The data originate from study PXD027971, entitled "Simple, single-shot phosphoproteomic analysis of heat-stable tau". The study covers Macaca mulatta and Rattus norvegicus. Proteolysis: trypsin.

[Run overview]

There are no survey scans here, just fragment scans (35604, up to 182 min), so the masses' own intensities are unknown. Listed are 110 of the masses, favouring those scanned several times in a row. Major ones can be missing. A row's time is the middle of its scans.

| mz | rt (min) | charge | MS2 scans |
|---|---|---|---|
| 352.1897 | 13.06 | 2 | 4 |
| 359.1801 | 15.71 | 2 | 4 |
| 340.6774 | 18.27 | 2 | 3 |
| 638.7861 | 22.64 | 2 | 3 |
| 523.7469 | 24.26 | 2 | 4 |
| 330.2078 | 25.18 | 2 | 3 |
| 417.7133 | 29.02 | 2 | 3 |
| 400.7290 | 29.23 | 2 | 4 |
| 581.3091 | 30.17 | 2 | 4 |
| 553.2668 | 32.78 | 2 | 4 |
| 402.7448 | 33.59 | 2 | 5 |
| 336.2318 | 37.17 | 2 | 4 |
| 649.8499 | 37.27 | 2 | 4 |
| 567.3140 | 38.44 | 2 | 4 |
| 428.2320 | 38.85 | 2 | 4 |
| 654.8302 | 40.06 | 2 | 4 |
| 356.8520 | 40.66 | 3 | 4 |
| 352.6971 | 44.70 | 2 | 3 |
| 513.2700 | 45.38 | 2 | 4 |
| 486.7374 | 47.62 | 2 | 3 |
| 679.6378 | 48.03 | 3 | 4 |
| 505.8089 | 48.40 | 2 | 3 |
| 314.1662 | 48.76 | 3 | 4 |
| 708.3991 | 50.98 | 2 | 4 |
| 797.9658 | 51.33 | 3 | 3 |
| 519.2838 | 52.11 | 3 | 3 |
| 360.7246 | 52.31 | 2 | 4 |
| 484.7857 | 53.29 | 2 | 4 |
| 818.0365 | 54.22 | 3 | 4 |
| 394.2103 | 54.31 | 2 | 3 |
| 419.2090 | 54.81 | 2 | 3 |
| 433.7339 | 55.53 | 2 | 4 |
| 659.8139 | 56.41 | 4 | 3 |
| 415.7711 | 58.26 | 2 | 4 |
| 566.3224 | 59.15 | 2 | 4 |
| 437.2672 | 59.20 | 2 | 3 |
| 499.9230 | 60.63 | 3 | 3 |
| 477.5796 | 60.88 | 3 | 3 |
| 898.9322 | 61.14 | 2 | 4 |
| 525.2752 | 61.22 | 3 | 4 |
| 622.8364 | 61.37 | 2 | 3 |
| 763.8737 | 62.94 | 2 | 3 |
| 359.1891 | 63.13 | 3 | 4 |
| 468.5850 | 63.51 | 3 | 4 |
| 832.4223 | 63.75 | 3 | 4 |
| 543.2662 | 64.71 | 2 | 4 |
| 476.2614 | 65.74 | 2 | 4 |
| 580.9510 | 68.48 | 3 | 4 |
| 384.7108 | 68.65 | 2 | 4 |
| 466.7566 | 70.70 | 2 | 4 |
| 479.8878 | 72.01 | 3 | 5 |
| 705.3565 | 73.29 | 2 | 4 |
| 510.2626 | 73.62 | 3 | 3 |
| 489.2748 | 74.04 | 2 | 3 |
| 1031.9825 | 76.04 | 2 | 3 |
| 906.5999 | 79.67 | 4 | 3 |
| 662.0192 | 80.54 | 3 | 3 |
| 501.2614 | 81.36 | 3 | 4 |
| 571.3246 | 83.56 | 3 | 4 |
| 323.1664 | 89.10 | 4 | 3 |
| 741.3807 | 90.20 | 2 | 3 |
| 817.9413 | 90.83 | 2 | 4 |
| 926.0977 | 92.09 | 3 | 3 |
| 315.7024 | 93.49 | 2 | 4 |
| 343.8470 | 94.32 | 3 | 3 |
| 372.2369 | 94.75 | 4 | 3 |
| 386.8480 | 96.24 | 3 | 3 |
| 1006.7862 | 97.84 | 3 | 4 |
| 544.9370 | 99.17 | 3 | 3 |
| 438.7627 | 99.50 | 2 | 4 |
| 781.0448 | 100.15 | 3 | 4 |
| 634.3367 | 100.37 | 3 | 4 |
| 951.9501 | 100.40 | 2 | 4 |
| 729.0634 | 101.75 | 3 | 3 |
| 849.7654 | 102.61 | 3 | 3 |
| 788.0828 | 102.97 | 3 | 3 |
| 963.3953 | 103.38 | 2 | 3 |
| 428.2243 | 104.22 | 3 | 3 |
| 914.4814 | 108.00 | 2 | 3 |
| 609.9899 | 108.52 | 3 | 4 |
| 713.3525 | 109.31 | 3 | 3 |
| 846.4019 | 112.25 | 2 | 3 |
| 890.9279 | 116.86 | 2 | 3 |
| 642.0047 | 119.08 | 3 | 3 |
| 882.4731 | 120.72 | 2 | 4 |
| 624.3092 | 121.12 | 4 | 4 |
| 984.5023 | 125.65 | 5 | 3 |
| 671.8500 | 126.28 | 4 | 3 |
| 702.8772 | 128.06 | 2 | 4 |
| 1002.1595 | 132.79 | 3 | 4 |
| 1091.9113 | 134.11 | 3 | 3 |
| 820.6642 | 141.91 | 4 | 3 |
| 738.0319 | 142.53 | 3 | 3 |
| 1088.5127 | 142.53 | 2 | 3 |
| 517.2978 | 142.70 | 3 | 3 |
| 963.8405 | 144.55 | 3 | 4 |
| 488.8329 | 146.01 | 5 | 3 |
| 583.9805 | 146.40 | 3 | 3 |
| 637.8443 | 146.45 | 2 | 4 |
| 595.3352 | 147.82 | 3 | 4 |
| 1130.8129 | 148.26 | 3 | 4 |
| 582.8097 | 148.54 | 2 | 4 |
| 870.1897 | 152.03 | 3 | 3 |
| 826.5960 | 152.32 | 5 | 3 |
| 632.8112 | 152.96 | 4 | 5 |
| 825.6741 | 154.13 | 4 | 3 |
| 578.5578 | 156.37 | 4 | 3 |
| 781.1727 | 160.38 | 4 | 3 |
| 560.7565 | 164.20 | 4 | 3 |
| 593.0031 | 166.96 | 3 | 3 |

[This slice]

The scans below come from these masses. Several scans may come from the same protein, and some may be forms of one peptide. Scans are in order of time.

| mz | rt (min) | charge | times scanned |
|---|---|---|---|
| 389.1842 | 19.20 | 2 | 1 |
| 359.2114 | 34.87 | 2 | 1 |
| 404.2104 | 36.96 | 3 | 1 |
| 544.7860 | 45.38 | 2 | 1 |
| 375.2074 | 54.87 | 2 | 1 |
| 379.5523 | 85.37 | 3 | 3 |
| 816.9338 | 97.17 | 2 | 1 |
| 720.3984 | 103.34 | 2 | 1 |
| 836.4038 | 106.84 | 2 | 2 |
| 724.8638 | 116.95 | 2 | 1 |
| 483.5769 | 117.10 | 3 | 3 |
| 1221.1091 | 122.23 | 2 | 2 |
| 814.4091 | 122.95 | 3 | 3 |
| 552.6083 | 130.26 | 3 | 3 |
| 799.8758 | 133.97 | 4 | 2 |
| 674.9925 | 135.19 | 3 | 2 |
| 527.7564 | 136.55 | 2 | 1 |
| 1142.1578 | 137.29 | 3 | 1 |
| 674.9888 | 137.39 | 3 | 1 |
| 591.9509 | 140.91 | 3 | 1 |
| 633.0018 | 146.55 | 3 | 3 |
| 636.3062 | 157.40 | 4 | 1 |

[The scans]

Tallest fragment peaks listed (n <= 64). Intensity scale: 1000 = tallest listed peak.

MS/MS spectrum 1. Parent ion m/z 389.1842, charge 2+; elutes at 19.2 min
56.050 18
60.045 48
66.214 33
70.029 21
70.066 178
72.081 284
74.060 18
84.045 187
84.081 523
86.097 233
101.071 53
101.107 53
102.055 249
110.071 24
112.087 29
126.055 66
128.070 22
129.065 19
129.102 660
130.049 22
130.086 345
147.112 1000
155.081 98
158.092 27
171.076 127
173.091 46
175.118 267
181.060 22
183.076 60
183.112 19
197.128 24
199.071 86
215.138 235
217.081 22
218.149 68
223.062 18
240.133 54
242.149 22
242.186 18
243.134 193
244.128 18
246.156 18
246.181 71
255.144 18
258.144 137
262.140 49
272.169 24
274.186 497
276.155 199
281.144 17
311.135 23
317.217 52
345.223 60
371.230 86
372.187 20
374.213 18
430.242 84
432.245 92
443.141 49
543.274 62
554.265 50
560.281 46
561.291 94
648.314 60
Fragment assignments: {"60.045": "Imm-S", "72.081": "Imm-V", "84.045": "Imm-E-H2O", "84.081": "Imm-K-NH3", "101.107": "Imm-K", "102.055": "a1", "129.102": "y1-H2O", "130.086": "y1-NH3", "147.112": "y1", "199.071": "b2-H2O", "217.081": "b2", "246.181": "y2", "281.144": "y5++", "317.217": "y3", "432.245": "y4", "443.141": "b4-H2O", "543.274": "y5-H2O", "561.291": "y5", "648.314": "y6"}
Shortlist:
- ESEDAVK | 99%
Source protein: Kazrin (KAZN, F6UZD0)

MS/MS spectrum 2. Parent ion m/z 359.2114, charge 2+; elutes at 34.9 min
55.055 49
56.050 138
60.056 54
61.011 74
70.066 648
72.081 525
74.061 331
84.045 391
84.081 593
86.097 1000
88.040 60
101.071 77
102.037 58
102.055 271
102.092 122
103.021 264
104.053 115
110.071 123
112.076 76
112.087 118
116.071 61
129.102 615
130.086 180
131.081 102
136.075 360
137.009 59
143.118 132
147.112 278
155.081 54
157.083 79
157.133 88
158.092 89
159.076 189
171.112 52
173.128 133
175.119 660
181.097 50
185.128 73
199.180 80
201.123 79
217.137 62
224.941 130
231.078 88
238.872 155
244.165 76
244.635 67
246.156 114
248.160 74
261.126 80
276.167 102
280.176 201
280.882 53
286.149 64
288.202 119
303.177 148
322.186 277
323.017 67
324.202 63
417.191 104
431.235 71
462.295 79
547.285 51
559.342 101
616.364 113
Fragment assignments: {"70.066": "Imm-P", "74.061": "a1", "84.081": "Imm-K-NH3", "86.097": "Imm-L/I", "129.102": "y1-H2O", "130.086": "y1-NH3", "131.081": "a2", "147.112": "y1", "159.076": "b2", "248.160": "y2", "280.176": "y5++", "462.295": "y4", "559.342": "y5", "616.364": "y6"}
Shortlist:
- TGPTLTK | 95%
Source protein: Translation initiation factor IF-3, mitochondrial (MTIF3, F7FGJ0)

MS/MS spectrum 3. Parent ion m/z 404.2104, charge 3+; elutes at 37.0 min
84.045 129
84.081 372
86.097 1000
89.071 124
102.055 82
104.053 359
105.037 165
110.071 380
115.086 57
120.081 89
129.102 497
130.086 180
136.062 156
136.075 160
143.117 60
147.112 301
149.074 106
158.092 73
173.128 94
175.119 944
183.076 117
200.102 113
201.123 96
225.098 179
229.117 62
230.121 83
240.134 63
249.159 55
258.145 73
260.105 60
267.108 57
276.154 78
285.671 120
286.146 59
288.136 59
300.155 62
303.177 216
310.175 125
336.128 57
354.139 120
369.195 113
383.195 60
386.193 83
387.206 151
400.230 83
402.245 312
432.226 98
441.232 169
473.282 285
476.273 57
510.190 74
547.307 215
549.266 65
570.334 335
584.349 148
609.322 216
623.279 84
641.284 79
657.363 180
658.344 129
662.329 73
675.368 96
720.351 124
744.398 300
Fragment assignments: {"84.045": "Imm-E-H2O", "86.097": "Imm-L/I", "102.055": "Imm-E", "110.071": "Imm-H", "158.092": "y1-NH3", "173.128": "a2", "175.119": "y1", "201.123": "b2", "225.098": "HS internal", "267.108": "EH internal", "285.671": "y5++", "303.177": "y2", "336.128": "SEH-H2O internal", "354.139": "SEH internal", "402.245": "y3", "432.226": "y8-H2O++", "441.232": "y8++", "473.282": "y4", "549.266": "y10++", "570.334": "y5", "623.279": "b6-H2O", "641.284": "b6", "657.363": "y6", "744.398": "y7"}
Shortlist:
- LSEHSSPAVQR | 99%
Source protein: a variant or close relative of Protein phosphatase 1 regulatory subunit 1B (PPP1R1B, F7CTZ0)

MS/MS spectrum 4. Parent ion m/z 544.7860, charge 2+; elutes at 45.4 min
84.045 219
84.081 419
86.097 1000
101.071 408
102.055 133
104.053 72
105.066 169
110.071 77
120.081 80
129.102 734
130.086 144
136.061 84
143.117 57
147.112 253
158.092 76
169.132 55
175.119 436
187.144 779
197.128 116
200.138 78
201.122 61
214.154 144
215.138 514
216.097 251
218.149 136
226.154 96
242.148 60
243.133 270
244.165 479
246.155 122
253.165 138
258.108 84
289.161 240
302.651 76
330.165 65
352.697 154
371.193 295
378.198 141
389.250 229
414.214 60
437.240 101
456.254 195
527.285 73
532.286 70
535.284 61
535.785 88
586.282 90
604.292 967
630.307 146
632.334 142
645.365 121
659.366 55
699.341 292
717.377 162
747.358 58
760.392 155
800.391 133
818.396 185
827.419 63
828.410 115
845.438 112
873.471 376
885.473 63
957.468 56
Fragment assignments: {"84.045": "Imm-Q-NH3", "84.081": "Imm-K-NH3", "86.097": "Imm-L/I", "101.071": "Imm-Q", "158.092": "y1-NH3", "175.119": "y1", "216.097": "b2", "289.161": "y2", "437.240": "y7++", "532.286": "y4", "535.785": "precursor-H2O++", "645.365": "y5", "760.392": "y6", "873.471": "y7"}
Shortlist:
- SQLDLKDNR | 90%
- LEQIPEGSSK at M+1 | 5%
The evidence is split between these peptides.
Source protein: Kazrin (KAZN, F6UZD0)
Likely also present: IRADQDTIR, charge 2, m/z 544.30; its peaks: y3 389.250, b4 456.254, y5 632.334, b6 699.341, y6 747.358, b7 800.391, y7 818.396

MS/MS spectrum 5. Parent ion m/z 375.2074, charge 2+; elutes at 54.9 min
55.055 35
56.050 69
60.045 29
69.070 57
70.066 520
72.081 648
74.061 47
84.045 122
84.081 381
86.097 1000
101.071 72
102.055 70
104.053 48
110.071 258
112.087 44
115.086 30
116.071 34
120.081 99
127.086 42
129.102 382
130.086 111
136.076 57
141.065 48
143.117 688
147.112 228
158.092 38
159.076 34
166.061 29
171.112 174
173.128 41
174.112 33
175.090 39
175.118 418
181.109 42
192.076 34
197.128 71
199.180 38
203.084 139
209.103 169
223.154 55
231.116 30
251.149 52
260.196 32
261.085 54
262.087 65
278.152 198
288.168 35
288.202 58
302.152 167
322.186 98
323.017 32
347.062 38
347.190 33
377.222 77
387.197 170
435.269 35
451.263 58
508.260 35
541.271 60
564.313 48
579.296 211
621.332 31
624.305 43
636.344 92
Fragment assignments: {"72.081": "Imm-V", "84.081": "Imm-K-NH3", "104.053": "Imm-M", "129.102": "y1-H2O", "130.086": "y1-NH3", "143.117": "a2", "147.112": "y1", "171.112": "b2", "278.152": "y2", "302.152": "VAM internal", "377.222": "y3", "508.260": "y4", "579.296": "y5"}
Shortlist:
- AVAMVMK | 99%
Source protein: PEX5-related protein (PEX5L, F7EMK9)

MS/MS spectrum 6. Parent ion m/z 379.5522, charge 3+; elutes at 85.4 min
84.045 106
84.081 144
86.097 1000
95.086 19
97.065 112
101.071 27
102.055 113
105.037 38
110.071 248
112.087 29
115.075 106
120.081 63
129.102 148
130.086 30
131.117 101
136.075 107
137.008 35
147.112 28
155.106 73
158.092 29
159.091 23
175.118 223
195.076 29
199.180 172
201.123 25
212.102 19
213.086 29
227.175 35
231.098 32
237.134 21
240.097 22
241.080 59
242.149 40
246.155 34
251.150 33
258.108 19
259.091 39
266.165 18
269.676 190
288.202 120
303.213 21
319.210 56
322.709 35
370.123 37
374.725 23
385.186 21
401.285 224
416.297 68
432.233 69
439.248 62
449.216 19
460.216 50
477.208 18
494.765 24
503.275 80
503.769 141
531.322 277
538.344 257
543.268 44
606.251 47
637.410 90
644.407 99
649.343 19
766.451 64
Fragment assignments: {"84.045": "Imm-E-H2O", "86.097": "Imm-L/I", "101.071": "Imm-Q", "102.055": "Imm-E", "110.071": "Imm-H", "112.087": "Imm-R-NH3", "158.092": "y1-NH3", "175.118": "y1", "199.180": "LL-CO internal", "227.175": "LL internal", "231.098": "EE-CO internal", "237.134": "VH internal", "240.097": "QE-H2O internal", "241.080": "EE-H2O internal", "242.149": "b2", "251.150": "HL internal", "258.108": "QE internal", "259.091": "EE internal", "269.676": "y4++", "288.202": "y2", "319.210": "y5++", "374.725": "y6-H2O++", "401.285": "y3", "439.248": "y7-H2O++", "503.275": "y8-H2O++", "503.769": "y8-NH3++", "538.344": "y4", "637.410": "y5", "766.451": "y6"}
Shortlist:
- LQEEVHLLR | 99%
Source protein: Kazrin (KAZN, F6UZD0)

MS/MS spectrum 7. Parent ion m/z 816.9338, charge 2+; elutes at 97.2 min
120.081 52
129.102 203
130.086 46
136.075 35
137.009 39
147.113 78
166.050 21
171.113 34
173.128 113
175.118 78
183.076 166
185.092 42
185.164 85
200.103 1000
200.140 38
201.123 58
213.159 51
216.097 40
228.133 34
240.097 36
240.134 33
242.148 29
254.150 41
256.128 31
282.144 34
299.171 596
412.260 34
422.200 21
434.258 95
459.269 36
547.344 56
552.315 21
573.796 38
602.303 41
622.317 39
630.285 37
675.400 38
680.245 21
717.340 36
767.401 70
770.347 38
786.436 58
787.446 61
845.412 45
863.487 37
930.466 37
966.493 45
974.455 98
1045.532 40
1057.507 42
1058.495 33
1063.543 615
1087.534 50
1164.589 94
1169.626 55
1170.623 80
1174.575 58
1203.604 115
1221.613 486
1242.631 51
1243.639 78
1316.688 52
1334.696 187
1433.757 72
Fragment assignments: none made
Shortlist: none found

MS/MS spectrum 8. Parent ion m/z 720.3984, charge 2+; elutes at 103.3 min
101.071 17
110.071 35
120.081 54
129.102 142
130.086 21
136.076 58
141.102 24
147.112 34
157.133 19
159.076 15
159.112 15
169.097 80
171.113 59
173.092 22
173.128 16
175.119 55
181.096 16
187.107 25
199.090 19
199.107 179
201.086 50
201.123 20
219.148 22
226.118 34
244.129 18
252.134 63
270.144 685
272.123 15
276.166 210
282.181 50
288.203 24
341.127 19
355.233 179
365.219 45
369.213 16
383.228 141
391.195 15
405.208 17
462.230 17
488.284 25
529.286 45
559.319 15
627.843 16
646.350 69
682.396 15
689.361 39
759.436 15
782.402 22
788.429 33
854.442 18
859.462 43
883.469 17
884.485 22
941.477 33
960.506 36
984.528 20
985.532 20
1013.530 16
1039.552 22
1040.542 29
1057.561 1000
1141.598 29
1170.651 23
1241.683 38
Fragment assignments: {"141.102": "PA-CO internal", "169.097": "PA internal", "171.113": "a2", "173.092": "TA internal", "175.119": "y1", "181.096": "b2-H2O", "199.107": "b2", "252.134": "b3-H2O", "270.144": "b3", "276.166": "y2", "282.181": "PAI internal", "355.233": "a4", "365.219": "b4-H2O", "369.213": "PTAV internal", "383.228": "b4", "391.195": "y3", "462.230": "y4", "529.286": "y10++", "689.361": "y6", "788.429": "y7", "859.462": "y8", "960.506": "y9", "1039.552": "y10-H2O", "1040.542": "y10-NH3", "1057.561": "y10", "1170.651": "y11", "1241.683": "y12"}
Shortlist:
- TPAIPTAVNLADTR | 99%
Source protein: Serine/arginine repetitive matrix 2 (SRRM2, A0A1D5RIX1)

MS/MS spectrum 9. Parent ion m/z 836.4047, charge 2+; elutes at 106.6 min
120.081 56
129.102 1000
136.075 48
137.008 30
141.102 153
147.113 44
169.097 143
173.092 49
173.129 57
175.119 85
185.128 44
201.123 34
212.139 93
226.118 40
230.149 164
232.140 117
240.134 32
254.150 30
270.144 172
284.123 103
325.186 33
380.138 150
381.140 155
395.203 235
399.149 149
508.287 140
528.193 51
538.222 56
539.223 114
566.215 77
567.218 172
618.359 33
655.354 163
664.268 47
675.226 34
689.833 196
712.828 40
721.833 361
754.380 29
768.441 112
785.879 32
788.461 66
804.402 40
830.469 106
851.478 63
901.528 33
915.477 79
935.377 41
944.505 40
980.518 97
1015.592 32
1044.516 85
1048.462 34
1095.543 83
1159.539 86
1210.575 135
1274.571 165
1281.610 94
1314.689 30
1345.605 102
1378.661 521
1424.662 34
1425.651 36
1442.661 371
Fragment assignments: {"120.081": "Imm-F", "136.075": "Imm-Y", "175.119": "y1", "212.139": "b2-H2O", "230.149": "b2", "232.140": "y2", "284.123": "PAD internal", "395.203": "y3", "399.149": "PADD internal", "508.287": "y4", "528.193": "PADDE internal", "655.354": "y5", "675.226": "PADDEM[+15.9949] internal", "689.833": "y12-CH4SO++", "712.828": "y12-H2O++", "721.833": "y12++", "768.441": "y6", "785.879": "y13++", "804.402": "precursor-CH4SO++", "851.478": "y7-CH4SO", "915.477": "y7", "980.518": "y8-CH4SO", "1044.516": "y8", "1095.543": "y9-CH4SO", "1159.539": "y9", "1210.575": "y10-CH4SO", "1274.571": "y10", "1281.610": "y11-CH4SO", "1345.605": "y11", "1378.661": "y12-CH4SO", "1442.661": "y12"}
Shortlist:
- TKPADDEM[+15.9949]LFIYGR | 99%
Source protein: Acyl-CoA-binding protein (DBI, A0A1D5QGH2)

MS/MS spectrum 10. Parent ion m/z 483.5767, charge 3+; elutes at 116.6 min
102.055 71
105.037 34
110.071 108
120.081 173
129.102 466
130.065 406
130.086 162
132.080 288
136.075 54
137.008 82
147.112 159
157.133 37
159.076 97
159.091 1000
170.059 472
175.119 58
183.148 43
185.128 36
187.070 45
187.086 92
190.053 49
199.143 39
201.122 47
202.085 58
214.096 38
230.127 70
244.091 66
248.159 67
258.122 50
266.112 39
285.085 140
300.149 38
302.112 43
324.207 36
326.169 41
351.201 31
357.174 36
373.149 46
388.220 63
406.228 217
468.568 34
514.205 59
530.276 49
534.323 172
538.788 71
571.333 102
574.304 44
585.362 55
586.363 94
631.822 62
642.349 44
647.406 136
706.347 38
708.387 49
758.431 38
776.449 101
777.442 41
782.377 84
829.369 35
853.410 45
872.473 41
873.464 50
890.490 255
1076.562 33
Fragment assignments: {"102.055": "Imm-E", "129.102": "y1-H2O", "130.086": "y1-NH3", "147.112": "y1", "159.076": "GT internal", "159.091": "Imm-W", "187.070": "DA internal", "230.127": "AW-CO internal", "244.091": "NE internal", "248.159": "y2", "258.122": "AW internal", "302.112": "b2", "324.207": "y6++", "357.174": "NEL internal", "373.149": "b3", "388.220": "y4-H2O", "406.228": "y4", "530.276": "y9-NH3++", "534.323": "y5", "538.788": "y9++", "574.304": "y10++", "631.822": "y11++", "647.406": "y6", "758.431": "y7-H2O", "776.449": "y7", "872.473": "y8-H2O", "873.464": "y8-NH3", "890.490": "y8", "1076.562": "y9"}
Shortlist:
- WDAWNELKGTTK | 99%
Source protein: Acyl-CoA-binding protein (DBI, A0A1D5QGH2)

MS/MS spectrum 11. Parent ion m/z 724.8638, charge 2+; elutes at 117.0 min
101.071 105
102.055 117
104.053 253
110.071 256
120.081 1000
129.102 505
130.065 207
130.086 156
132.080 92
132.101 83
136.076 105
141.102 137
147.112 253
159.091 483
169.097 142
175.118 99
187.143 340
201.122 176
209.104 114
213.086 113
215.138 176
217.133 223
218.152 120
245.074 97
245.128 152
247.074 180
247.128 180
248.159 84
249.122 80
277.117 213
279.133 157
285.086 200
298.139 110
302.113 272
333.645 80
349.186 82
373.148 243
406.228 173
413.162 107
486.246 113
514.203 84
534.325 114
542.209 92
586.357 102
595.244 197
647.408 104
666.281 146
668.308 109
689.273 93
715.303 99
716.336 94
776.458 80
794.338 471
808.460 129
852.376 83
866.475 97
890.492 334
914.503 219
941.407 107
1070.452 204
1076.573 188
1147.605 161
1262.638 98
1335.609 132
The same neutral mass as scan 10, in a different charge state and at about the same time. The peaks in common include scan 10's y1, y2, y4, y5, y6, y7, y8 and y9.
Fragment assignments: {"102.055": "Imm-E", "129.102": "y1-H2O", "130.086": "y1-NH3", "147.112": "y1", "159.091": "Imm-W", "248.159": "y2", "302.113": "b2", "373.148": "b3", "406.228": "y4", "534.325": "y5", "647.408": "y6", "776.458": "y7", "890.492": "y8", "1076.573": "y9", "1147.605": "y10", "1262.638": "y11"}
Shortlist:
- WDAWNELKGTTK | 99%
Source protein: Acyl-CoA-binding protein (DBI, A0A1D5QGH2)

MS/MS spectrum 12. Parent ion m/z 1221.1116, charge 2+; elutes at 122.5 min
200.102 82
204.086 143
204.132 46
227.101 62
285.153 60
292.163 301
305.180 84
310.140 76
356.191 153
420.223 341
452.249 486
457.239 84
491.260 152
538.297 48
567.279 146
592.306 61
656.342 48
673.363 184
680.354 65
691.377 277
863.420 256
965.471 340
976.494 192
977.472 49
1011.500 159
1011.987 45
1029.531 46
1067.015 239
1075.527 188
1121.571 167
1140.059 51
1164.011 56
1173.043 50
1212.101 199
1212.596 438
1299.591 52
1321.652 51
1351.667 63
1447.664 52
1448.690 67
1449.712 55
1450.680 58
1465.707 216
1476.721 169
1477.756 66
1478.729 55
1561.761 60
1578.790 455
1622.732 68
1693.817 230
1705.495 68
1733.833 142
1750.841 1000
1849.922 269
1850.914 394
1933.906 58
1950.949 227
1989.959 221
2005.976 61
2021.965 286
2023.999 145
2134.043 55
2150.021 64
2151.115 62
Fragment assignments: {"200.102": "QA internal", "204.132": "y2", "292.163": "b2", "305.180": "y3", "420.223": "b3", "452.249": "y4", "491.260": "b4", "567.279": "y5", "592.306": "b5", "673.363": "b6-H2O", "680.354": "y6", "691.377": "b6", "863.420": "b8", "965.471": "y9", "976.494": "b9", "1011.500": "y19++", "1067.015": "y20-NH3++", "1075.527": "y20++", "1121.571": "y10", "1212.101": "precursor-H2O++", "1212.596": "precursor-NH3++", "1351.667": "y12", "1448.690": "y13-NH3", "1465.707": "y13", "1476.721": "b13", "1561.761": "y14-NH3", "1578.790": "y14", "1693.817": "y15", "1733.833": "y16-NH3", "1750.841": "y16", "1849.922": "y17", "1850.914": "y17 isotope", "1933.906": "y18-NH3", "1950.949": "y18", "1989.959": "b18", "2021.965": "y19", "2150.021": "y20"}
Shortlist:
- YKQATVGDINTERPGMLDFTGK | 99%
Source protein: Acyl-CoA-binding protein (DBI, A0A1D5QGH2)

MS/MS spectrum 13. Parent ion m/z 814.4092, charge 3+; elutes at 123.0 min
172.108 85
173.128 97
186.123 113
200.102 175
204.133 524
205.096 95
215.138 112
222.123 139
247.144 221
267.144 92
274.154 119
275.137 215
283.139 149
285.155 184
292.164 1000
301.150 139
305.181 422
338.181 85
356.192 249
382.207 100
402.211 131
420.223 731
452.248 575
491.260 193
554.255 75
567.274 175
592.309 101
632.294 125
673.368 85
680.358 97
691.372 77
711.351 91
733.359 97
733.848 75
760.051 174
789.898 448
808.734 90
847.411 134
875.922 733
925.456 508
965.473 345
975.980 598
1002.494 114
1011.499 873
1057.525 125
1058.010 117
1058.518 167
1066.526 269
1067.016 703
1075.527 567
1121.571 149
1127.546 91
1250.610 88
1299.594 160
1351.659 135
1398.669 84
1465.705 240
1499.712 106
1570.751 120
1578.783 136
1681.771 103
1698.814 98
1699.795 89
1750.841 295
Same neutral mass as scan 12, at another charge and at about the same time. Recurring here: scan 12's y9, y10, y12, y13, y14, y16, y19++ and y20++.
Fragment assignments: {"172.108": "QA-CO internal", "186.123": "y2-H2O", "200.102": "QA internal", "204.133": "y2", "274.154": "b2-H2O", "275.137": "b2-NH3", "283.139": "QAT-H2O internal", "292.164": "b2", "301.150": "QAT internal", "305.181": "y3", "402.211": "b3-H2O", "420.223": "b3", "452.248": "y4", "491.260": "b4", "567.274": "y5", "592.309": "b5", "673.368": "b6-H2O", "680.358": "y6", "691.372": "b6", "733.359": "y13++", "760.051": "y21+++", "789.898": "y14++", "808.734": "precursor-NH3+++", "847.411": "y15++", "875.922": "y16++", "925.456": "y17++", "965.473": "y9", "975.980": "y18++", "1002.494": "y19-H2O++", "1011.499": "y19++", "1066.526": "y20-H2O++", "1067.016": "y20-NH3++", "1075.527": "y20++", "1121.571": "y10", "1250.610": "y11", "1351.659": "y12", "1465.705": "y13", "1578.783": "y14", "1750.841": "y16"}
Shortlist:
- YKQATVGDINTERPGMLDFTGK | 99%
Source protein: Acyl-CoA-binding protein (DBI, A0A1D5QGH2)

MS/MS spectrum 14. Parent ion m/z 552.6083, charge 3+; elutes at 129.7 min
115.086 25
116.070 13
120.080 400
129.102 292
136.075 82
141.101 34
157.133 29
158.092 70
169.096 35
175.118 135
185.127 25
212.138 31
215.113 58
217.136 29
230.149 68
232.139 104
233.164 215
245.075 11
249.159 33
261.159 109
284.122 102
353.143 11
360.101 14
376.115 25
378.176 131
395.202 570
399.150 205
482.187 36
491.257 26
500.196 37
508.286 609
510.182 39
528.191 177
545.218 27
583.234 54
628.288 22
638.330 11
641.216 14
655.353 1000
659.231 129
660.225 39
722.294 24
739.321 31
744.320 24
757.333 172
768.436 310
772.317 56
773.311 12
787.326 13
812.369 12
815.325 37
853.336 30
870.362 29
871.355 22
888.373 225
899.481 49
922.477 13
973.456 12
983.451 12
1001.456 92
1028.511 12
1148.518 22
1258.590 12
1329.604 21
Against scan 9, this peptide measures about 15.99 Da lighter. The peaks in common include that scan's b2, y1, y2, y3, y4, y5 and y6. Shifted by that mass: that scan's y7 to 899.481, y8 to 1028.511, y11 to 1329.604.
Fragment assignments: {"120.080": "Imm-F", "136.075": "Imm-Y", "141.101": "PA-CO internal", "158.092": "y1-NH3", "169.096": "PA internal", "175.118": "y1", "212.138": "b2-H2O", "215.113": "y2-NH3", "230.149": "b2", "232.139": "y2", "233.164": "LF-CO internal", "245.075": "DE internal", "261.159": "LF internal", "284.122": "PAD internal", "360.101": "DDE internal", "376.115": "DEM internal", "378.176": "y3-NH3", "395.202": "y3", "399.150": "PADD internal", "491.257": "y4-NH3", "508.286": "y4", "528.191": "PADDE internal", "628.288": "b6", "638.330": "y5-NH3", "655.353": "y5", "659.231": "PADDEM internal", "739.321": "b7-H2O", "757.333": "b7", "768.436": "y6", "870.362": "b8-H2O", "871.355": "b8-NH3", "888.373": "b8", "899.481": "y7", "973.456": "a9", "983.451": "b9-H2O", "1001.456": "b9", "1028.511": "y8", "1148.518": "b10", "1329.604": "y11"}
Shortlist:
- TKPADDEMLFIYGR | 95%
Source protein: Acyl-CoA-binding protein (DBI, A0A1D5QGH2)

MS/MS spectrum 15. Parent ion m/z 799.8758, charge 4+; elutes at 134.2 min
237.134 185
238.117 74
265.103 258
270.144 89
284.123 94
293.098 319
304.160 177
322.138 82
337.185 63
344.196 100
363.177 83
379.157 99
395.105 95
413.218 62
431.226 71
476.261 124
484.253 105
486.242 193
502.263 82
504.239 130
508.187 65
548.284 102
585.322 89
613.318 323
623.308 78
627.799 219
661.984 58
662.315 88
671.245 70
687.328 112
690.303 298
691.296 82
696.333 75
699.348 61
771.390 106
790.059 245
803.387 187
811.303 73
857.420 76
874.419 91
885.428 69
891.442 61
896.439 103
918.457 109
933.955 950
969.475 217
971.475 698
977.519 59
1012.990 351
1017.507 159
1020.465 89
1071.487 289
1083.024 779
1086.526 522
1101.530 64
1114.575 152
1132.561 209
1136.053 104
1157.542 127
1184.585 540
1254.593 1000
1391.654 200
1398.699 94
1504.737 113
Fragment assignments: none made
Shortlist: none found

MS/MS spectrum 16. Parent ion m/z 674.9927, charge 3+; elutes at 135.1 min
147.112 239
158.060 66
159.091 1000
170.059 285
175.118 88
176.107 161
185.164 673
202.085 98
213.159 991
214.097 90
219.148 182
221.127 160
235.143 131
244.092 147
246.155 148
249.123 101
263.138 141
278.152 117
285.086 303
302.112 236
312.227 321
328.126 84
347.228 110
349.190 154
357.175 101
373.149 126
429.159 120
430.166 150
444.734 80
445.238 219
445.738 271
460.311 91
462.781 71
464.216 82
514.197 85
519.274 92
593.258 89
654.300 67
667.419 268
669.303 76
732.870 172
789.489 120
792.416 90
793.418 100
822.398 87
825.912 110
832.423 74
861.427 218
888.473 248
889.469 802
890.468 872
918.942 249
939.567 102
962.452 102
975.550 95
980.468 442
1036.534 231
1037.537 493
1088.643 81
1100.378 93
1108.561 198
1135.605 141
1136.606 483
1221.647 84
Against scan 11, the neutral mass is about 574.24 Da heavier. Shared peaks include that scan's b2, b3 and y1. Moved by the same mass: that scan's y2 to 822.398 (y7 here), y4 to 980.468 (y9 here), y5 to 1108.561 (y10 here), y6 to 1221.647 (y11 here).
Fragment assignments: {"147.112": "y1", "159.091": "Imm-W", "278.152": "y2", "302.112": "b2", "349.190": "y3", "357.175": "NEL internal", "373.149": "b3", "464.216": "y4", "593.258": "y5", "732.870": "y13++", "822.398": "y7", "825.912": "y14++", "861.427": "y15++", "918.942": "y16++", "962.452": "y9-H2O", "980.468": "y9", "1108.561": "y10", "1221.647": "y11"}
Shortlist:
- WDAWNELKGTTKEDAMK | 99%
Source protein: Acyl-CoA-binding protein (DBI, A0A1D5QGH2)

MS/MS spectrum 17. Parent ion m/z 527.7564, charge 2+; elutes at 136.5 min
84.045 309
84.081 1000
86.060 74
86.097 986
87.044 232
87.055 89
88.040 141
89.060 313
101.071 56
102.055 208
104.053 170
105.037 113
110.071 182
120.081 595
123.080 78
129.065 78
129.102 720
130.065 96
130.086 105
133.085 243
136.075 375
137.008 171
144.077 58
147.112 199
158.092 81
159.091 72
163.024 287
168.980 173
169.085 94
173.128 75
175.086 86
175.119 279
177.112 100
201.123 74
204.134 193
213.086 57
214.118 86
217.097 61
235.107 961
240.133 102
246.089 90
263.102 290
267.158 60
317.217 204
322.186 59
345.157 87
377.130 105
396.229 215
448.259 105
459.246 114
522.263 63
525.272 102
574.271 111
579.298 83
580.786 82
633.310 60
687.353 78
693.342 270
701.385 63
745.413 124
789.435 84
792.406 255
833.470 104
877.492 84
Fragment assignments: {"84.081": "Imm-K-NH3", "86.097": "Imm-L/I", "87.055": "Imm-N", "88.040": "a1", "104.053": "Imm-M", "120.081": "Imm-F", "129.102": "y1-H2O", "130.086": "y1-NH3", "147.112": "y1", "204.134": "y2", "235.107": "a2", "263.102": "b2", "317.217": "y3", "345.157": "VNM internal", "377.130": "NMM internal", "448.259": "y4", "579.298": "y5", "693.342": "y6", "792.406": "y7"}
Shortlist:
- DFVNMMLGK | 99%
Source protein: Allograft inflammatory factor 1 like (AIF1L, A0A5F8AJ19)

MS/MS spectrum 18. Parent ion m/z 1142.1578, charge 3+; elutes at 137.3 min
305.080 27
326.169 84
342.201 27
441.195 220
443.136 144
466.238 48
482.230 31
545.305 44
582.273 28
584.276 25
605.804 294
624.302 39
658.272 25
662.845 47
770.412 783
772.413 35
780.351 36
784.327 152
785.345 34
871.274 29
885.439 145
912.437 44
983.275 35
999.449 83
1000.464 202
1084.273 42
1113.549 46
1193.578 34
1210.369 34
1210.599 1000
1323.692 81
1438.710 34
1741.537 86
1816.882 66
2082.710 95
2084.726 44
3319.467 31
Fragment assignments: none made
Shortlist: unidentified

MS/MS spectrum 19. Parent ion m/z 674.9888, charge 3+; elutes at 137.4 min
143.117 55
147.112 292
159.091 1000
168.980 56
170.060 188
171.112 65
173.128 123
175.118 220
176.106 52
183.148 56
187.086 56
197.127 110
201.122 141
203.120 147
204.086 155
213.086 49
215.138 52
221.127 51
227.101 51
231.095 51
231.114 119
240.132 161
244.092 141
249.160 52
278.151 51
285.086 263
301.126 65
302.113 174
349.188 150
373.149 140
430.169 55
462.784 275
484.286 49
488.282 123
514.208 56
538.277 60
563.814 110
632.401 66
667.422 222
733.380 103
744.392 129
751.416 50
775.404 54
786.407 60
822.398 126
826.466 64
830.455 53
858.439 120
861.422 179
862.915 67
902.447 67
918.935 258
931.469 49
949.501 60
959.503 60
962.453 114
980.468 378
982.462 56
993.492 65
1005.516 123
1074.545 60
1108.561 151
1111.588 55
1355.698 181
The same precursor as scan 16, but 2 min later. The peaks in common include scan 16's y1, y2, y3, y7, y9, y10, y15++ and y16++.
Fragment assignments: {"147.112": "y1", "159.091": "Imm-W", "278.151": "y2", "302.113": "b2", "349.188": "y3", "373.149": "b3", "430.169": "WNE internal", "822.398": "y7", "861.422": "y15++", "918.935": "y16++", "962.453": "y9-H2O", "980.468": "y9", "1108.561": "y10"}
Shortlist:
- WDAWNELKGTTKEDAMK | 99%
Source protein: Acyl-CoA-binding protein (DBI, A0A1D5QGH2)

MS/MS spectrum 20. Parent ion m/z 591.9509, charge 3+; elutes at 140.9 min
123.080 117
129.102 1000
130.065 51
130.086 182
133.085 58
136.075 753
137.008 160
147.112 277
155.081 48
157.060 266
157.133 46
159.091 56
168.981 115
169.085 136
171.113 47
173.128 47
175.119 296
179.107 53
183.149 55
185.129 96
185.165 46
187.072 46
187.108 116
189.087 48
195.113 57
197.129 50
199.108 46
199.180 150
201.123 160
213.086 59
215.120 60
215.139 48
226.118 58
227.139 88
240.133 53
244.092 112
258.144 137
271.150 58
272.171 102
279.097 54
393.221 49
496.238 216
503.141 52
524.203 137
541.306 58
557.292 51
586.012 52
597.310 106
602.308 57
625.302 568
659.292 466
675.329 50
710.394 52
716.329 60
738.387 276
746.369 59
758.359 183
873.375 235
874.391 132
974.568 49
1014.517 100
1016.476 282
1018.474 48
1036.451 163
Fragment assignments: {"136.075": "Imm-Y", "175.119": "y1", "271.150": "b2", "393.221": "y3", "496.238": "y4", "597.310": "a5", "625.302": "b5", "659.292": "y5", "710.394": "a6", "738.387": "b6", "758.359": "y6", "873.375": "y7", "1016.476": "b8", "1036.451": "y8"}
Shortlist:
- RNPQELYDVYCFAR | 99%
Source protein: Neurocan core protein (NCAN, A0A5F7ZUP0)

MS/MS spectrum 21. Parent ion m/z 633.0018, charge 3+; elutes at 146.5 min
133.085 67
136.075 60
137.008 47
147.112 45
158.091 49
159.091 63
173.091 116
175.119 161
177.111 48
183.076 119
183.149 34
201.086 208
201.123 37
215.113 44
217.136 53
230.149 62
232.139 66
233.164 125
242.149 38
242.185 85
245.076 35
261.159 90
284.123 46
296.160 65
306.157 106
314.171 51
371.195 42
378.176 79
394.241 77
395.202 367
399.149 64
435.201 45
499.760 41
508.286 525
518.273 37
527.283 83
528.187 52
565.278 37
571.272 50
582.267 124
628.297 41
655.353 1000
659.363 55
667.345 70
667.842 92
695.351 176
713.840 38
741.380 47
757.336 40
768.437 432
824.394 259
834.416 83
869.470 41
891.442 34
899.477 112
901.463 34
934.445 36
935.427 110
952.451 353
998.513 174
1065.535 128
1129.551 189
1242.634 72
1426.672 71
Compared with scan 14, this peptide measures about 241.18 Da heavier. The peaks in common include that scan's y1, y2, y3, y4, y5, y6 and y7. Moved by the same mass: scan 14's b6 to 869.470 (b8 here), b7 to 998.513 (b9 here), b8 to 1129.551 (b10 here), b9 to 1242.634 (b11 here).
Fragment assignments: {"136.075": "Imm-Y", "158.091": "y1-NH3", "175.119": "y1", "215.113": "y2-NH3", "230.149": "KT internal", "232.139": "y2", "233.164": "LF-CO internal", "242.185": "b2", "245.076": "DE internal", "261.159": "LF internal", "284.123": "PAD internal", "378.176": "y3-NH3", "395.202": "y3", "399.149": "PADD internal", "499.760": "b9++", "508.286": "y4", "565.278": "b10++", "655.353": "y5", "695.351": "b12++", "713.840": "y12++", "768.437": "y6", "869.470": "b8", "899.477": "y7", "998.513": "b9", "1129.551": "b10", "1242.634": "b11", "1426.672": "y12"}
Shortlist:
- LKTKPADDEMLFIYGR | 99%
Source protein: Acyl-CoA-binding protein (DBI, A0A1D5QGH2)

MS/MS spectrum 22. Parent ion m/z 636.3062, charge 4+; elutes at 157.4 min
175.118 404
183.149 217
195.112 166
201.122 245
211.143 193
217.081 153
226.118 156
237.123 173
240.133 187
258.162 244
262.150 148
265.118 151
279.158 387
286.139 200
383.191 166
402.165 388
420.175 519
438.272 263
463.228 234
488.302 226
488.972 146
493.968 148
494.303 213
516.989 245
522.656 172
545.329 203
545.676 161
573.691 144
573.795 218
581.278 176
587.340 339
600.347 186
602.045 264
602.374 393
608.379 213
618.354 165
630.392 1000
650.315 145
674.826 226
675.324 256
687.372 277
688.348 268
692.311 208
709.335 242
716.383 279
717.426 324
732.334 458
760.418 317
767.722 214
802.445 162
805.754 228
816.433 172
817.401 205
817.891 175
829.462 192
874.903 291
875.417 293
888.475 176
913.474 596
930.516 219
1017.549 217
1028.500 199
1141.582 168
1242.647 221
Fragment assignments: {"175.118": "y1", "286.139": "DGL internal", "383.191": "b4-H2O", "573.795": "y9++", "587.340": "y4", "674.826": "y11++", "675.324": "y11++ isotope", "716.383": "y5", "732.334": "y12++", "817.401": "y14++", "829.462": "y6", "874.903": "y15++", "913.474": "y7-NH3", "930.516": "y7", "1017.549": "y8"}
Shortlist:
- LASEFFVDGLDSDESTLEHFKR | 99%
Source protein: Coiled-coil domain-containing protein 32 (Ccdc32, Q561K4, Rattus norvegicus)
Likely also present: KIQFTVPLLEPHLDPEAAEQIR, charge 4, m/z 636.85; its peaks: y6 687.372, b6 717.426, y9 1028.500, y10 1141.582

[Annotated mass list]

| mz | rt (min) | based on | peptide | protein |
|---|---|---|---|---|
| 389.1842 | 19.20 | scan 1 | ESEDAVK | KAZN |
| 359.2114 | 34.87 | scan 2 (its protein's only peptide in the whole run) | TGPTLTK | MTIF3 (rests on one peptide) |
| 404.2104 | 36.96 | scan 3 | LSEHSSPAVQR | a variant or close relative of PPP1R1B |
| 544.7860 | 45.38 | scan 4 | SQLDLKDNR | KAZN |
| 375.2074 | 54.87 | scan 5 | AVAMVMK | PEX5L |
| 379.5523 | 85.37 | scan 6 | LQEEVHLLR | KAZN |
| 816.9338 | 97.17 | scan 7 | no label | - |
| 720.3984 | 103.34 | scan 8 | TPAIPTAVNLADTR | SRRM2 |
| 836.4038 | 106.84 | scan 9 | TKPADDEM[+15.9949]LFIYGR | DBI |
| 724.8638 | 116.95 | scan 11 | WDAWNELKGTTK | DBI |
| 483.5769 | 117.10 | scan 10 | WDAWNELKGTTK | DBI |
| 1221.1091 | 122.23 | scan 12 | YKQATVGDINTERPGMLDFTGK | DBI |
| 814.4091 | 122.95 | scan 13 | YKQATVGDINTERPGMLDFTGK | DBI |
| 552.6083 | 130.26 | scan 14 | TKPADDEMLFIYGR | DBI |
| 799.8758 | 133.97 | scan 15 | no label | - |
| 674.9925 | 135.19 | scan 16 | WDAWNELKGTTKEDAMK | DBI |
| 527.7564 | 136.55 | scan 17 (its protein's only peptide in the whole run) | DFVNMMLGK | AIF1L (rests on one peptide) |
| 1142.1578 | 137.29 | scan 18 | no label | - |
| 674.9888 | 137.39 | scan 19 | WDAWNELKGTTKEDAMK | DBI |
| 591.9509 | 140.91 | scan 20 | RNPQELYDVYCFAR | NCAN |
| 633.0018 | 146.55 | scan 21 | LKTKPADDEMLFIYGR | DBI |
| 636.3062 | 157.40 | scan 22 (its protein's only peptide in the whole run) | LASEFFVDGLDSDESTLEHFKR | Ccdc32 (rests on one peptide) |

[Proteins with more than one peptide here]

- Scans 1, 4 and 6: 3 peptides of Kazrin (KAZN, F6UZD0). These scans cover residues 85-93, 186-192 and 224-232 of its 773 residues.
- Scans 9, 10, 11, 12, 13, 14, 16, 19 and 21: 5 peptides of Acyl-CoA-binding protein (DBI, A0A1D5QGH2). These scans cover residues 76-113 and 116-132 of its 147 residues.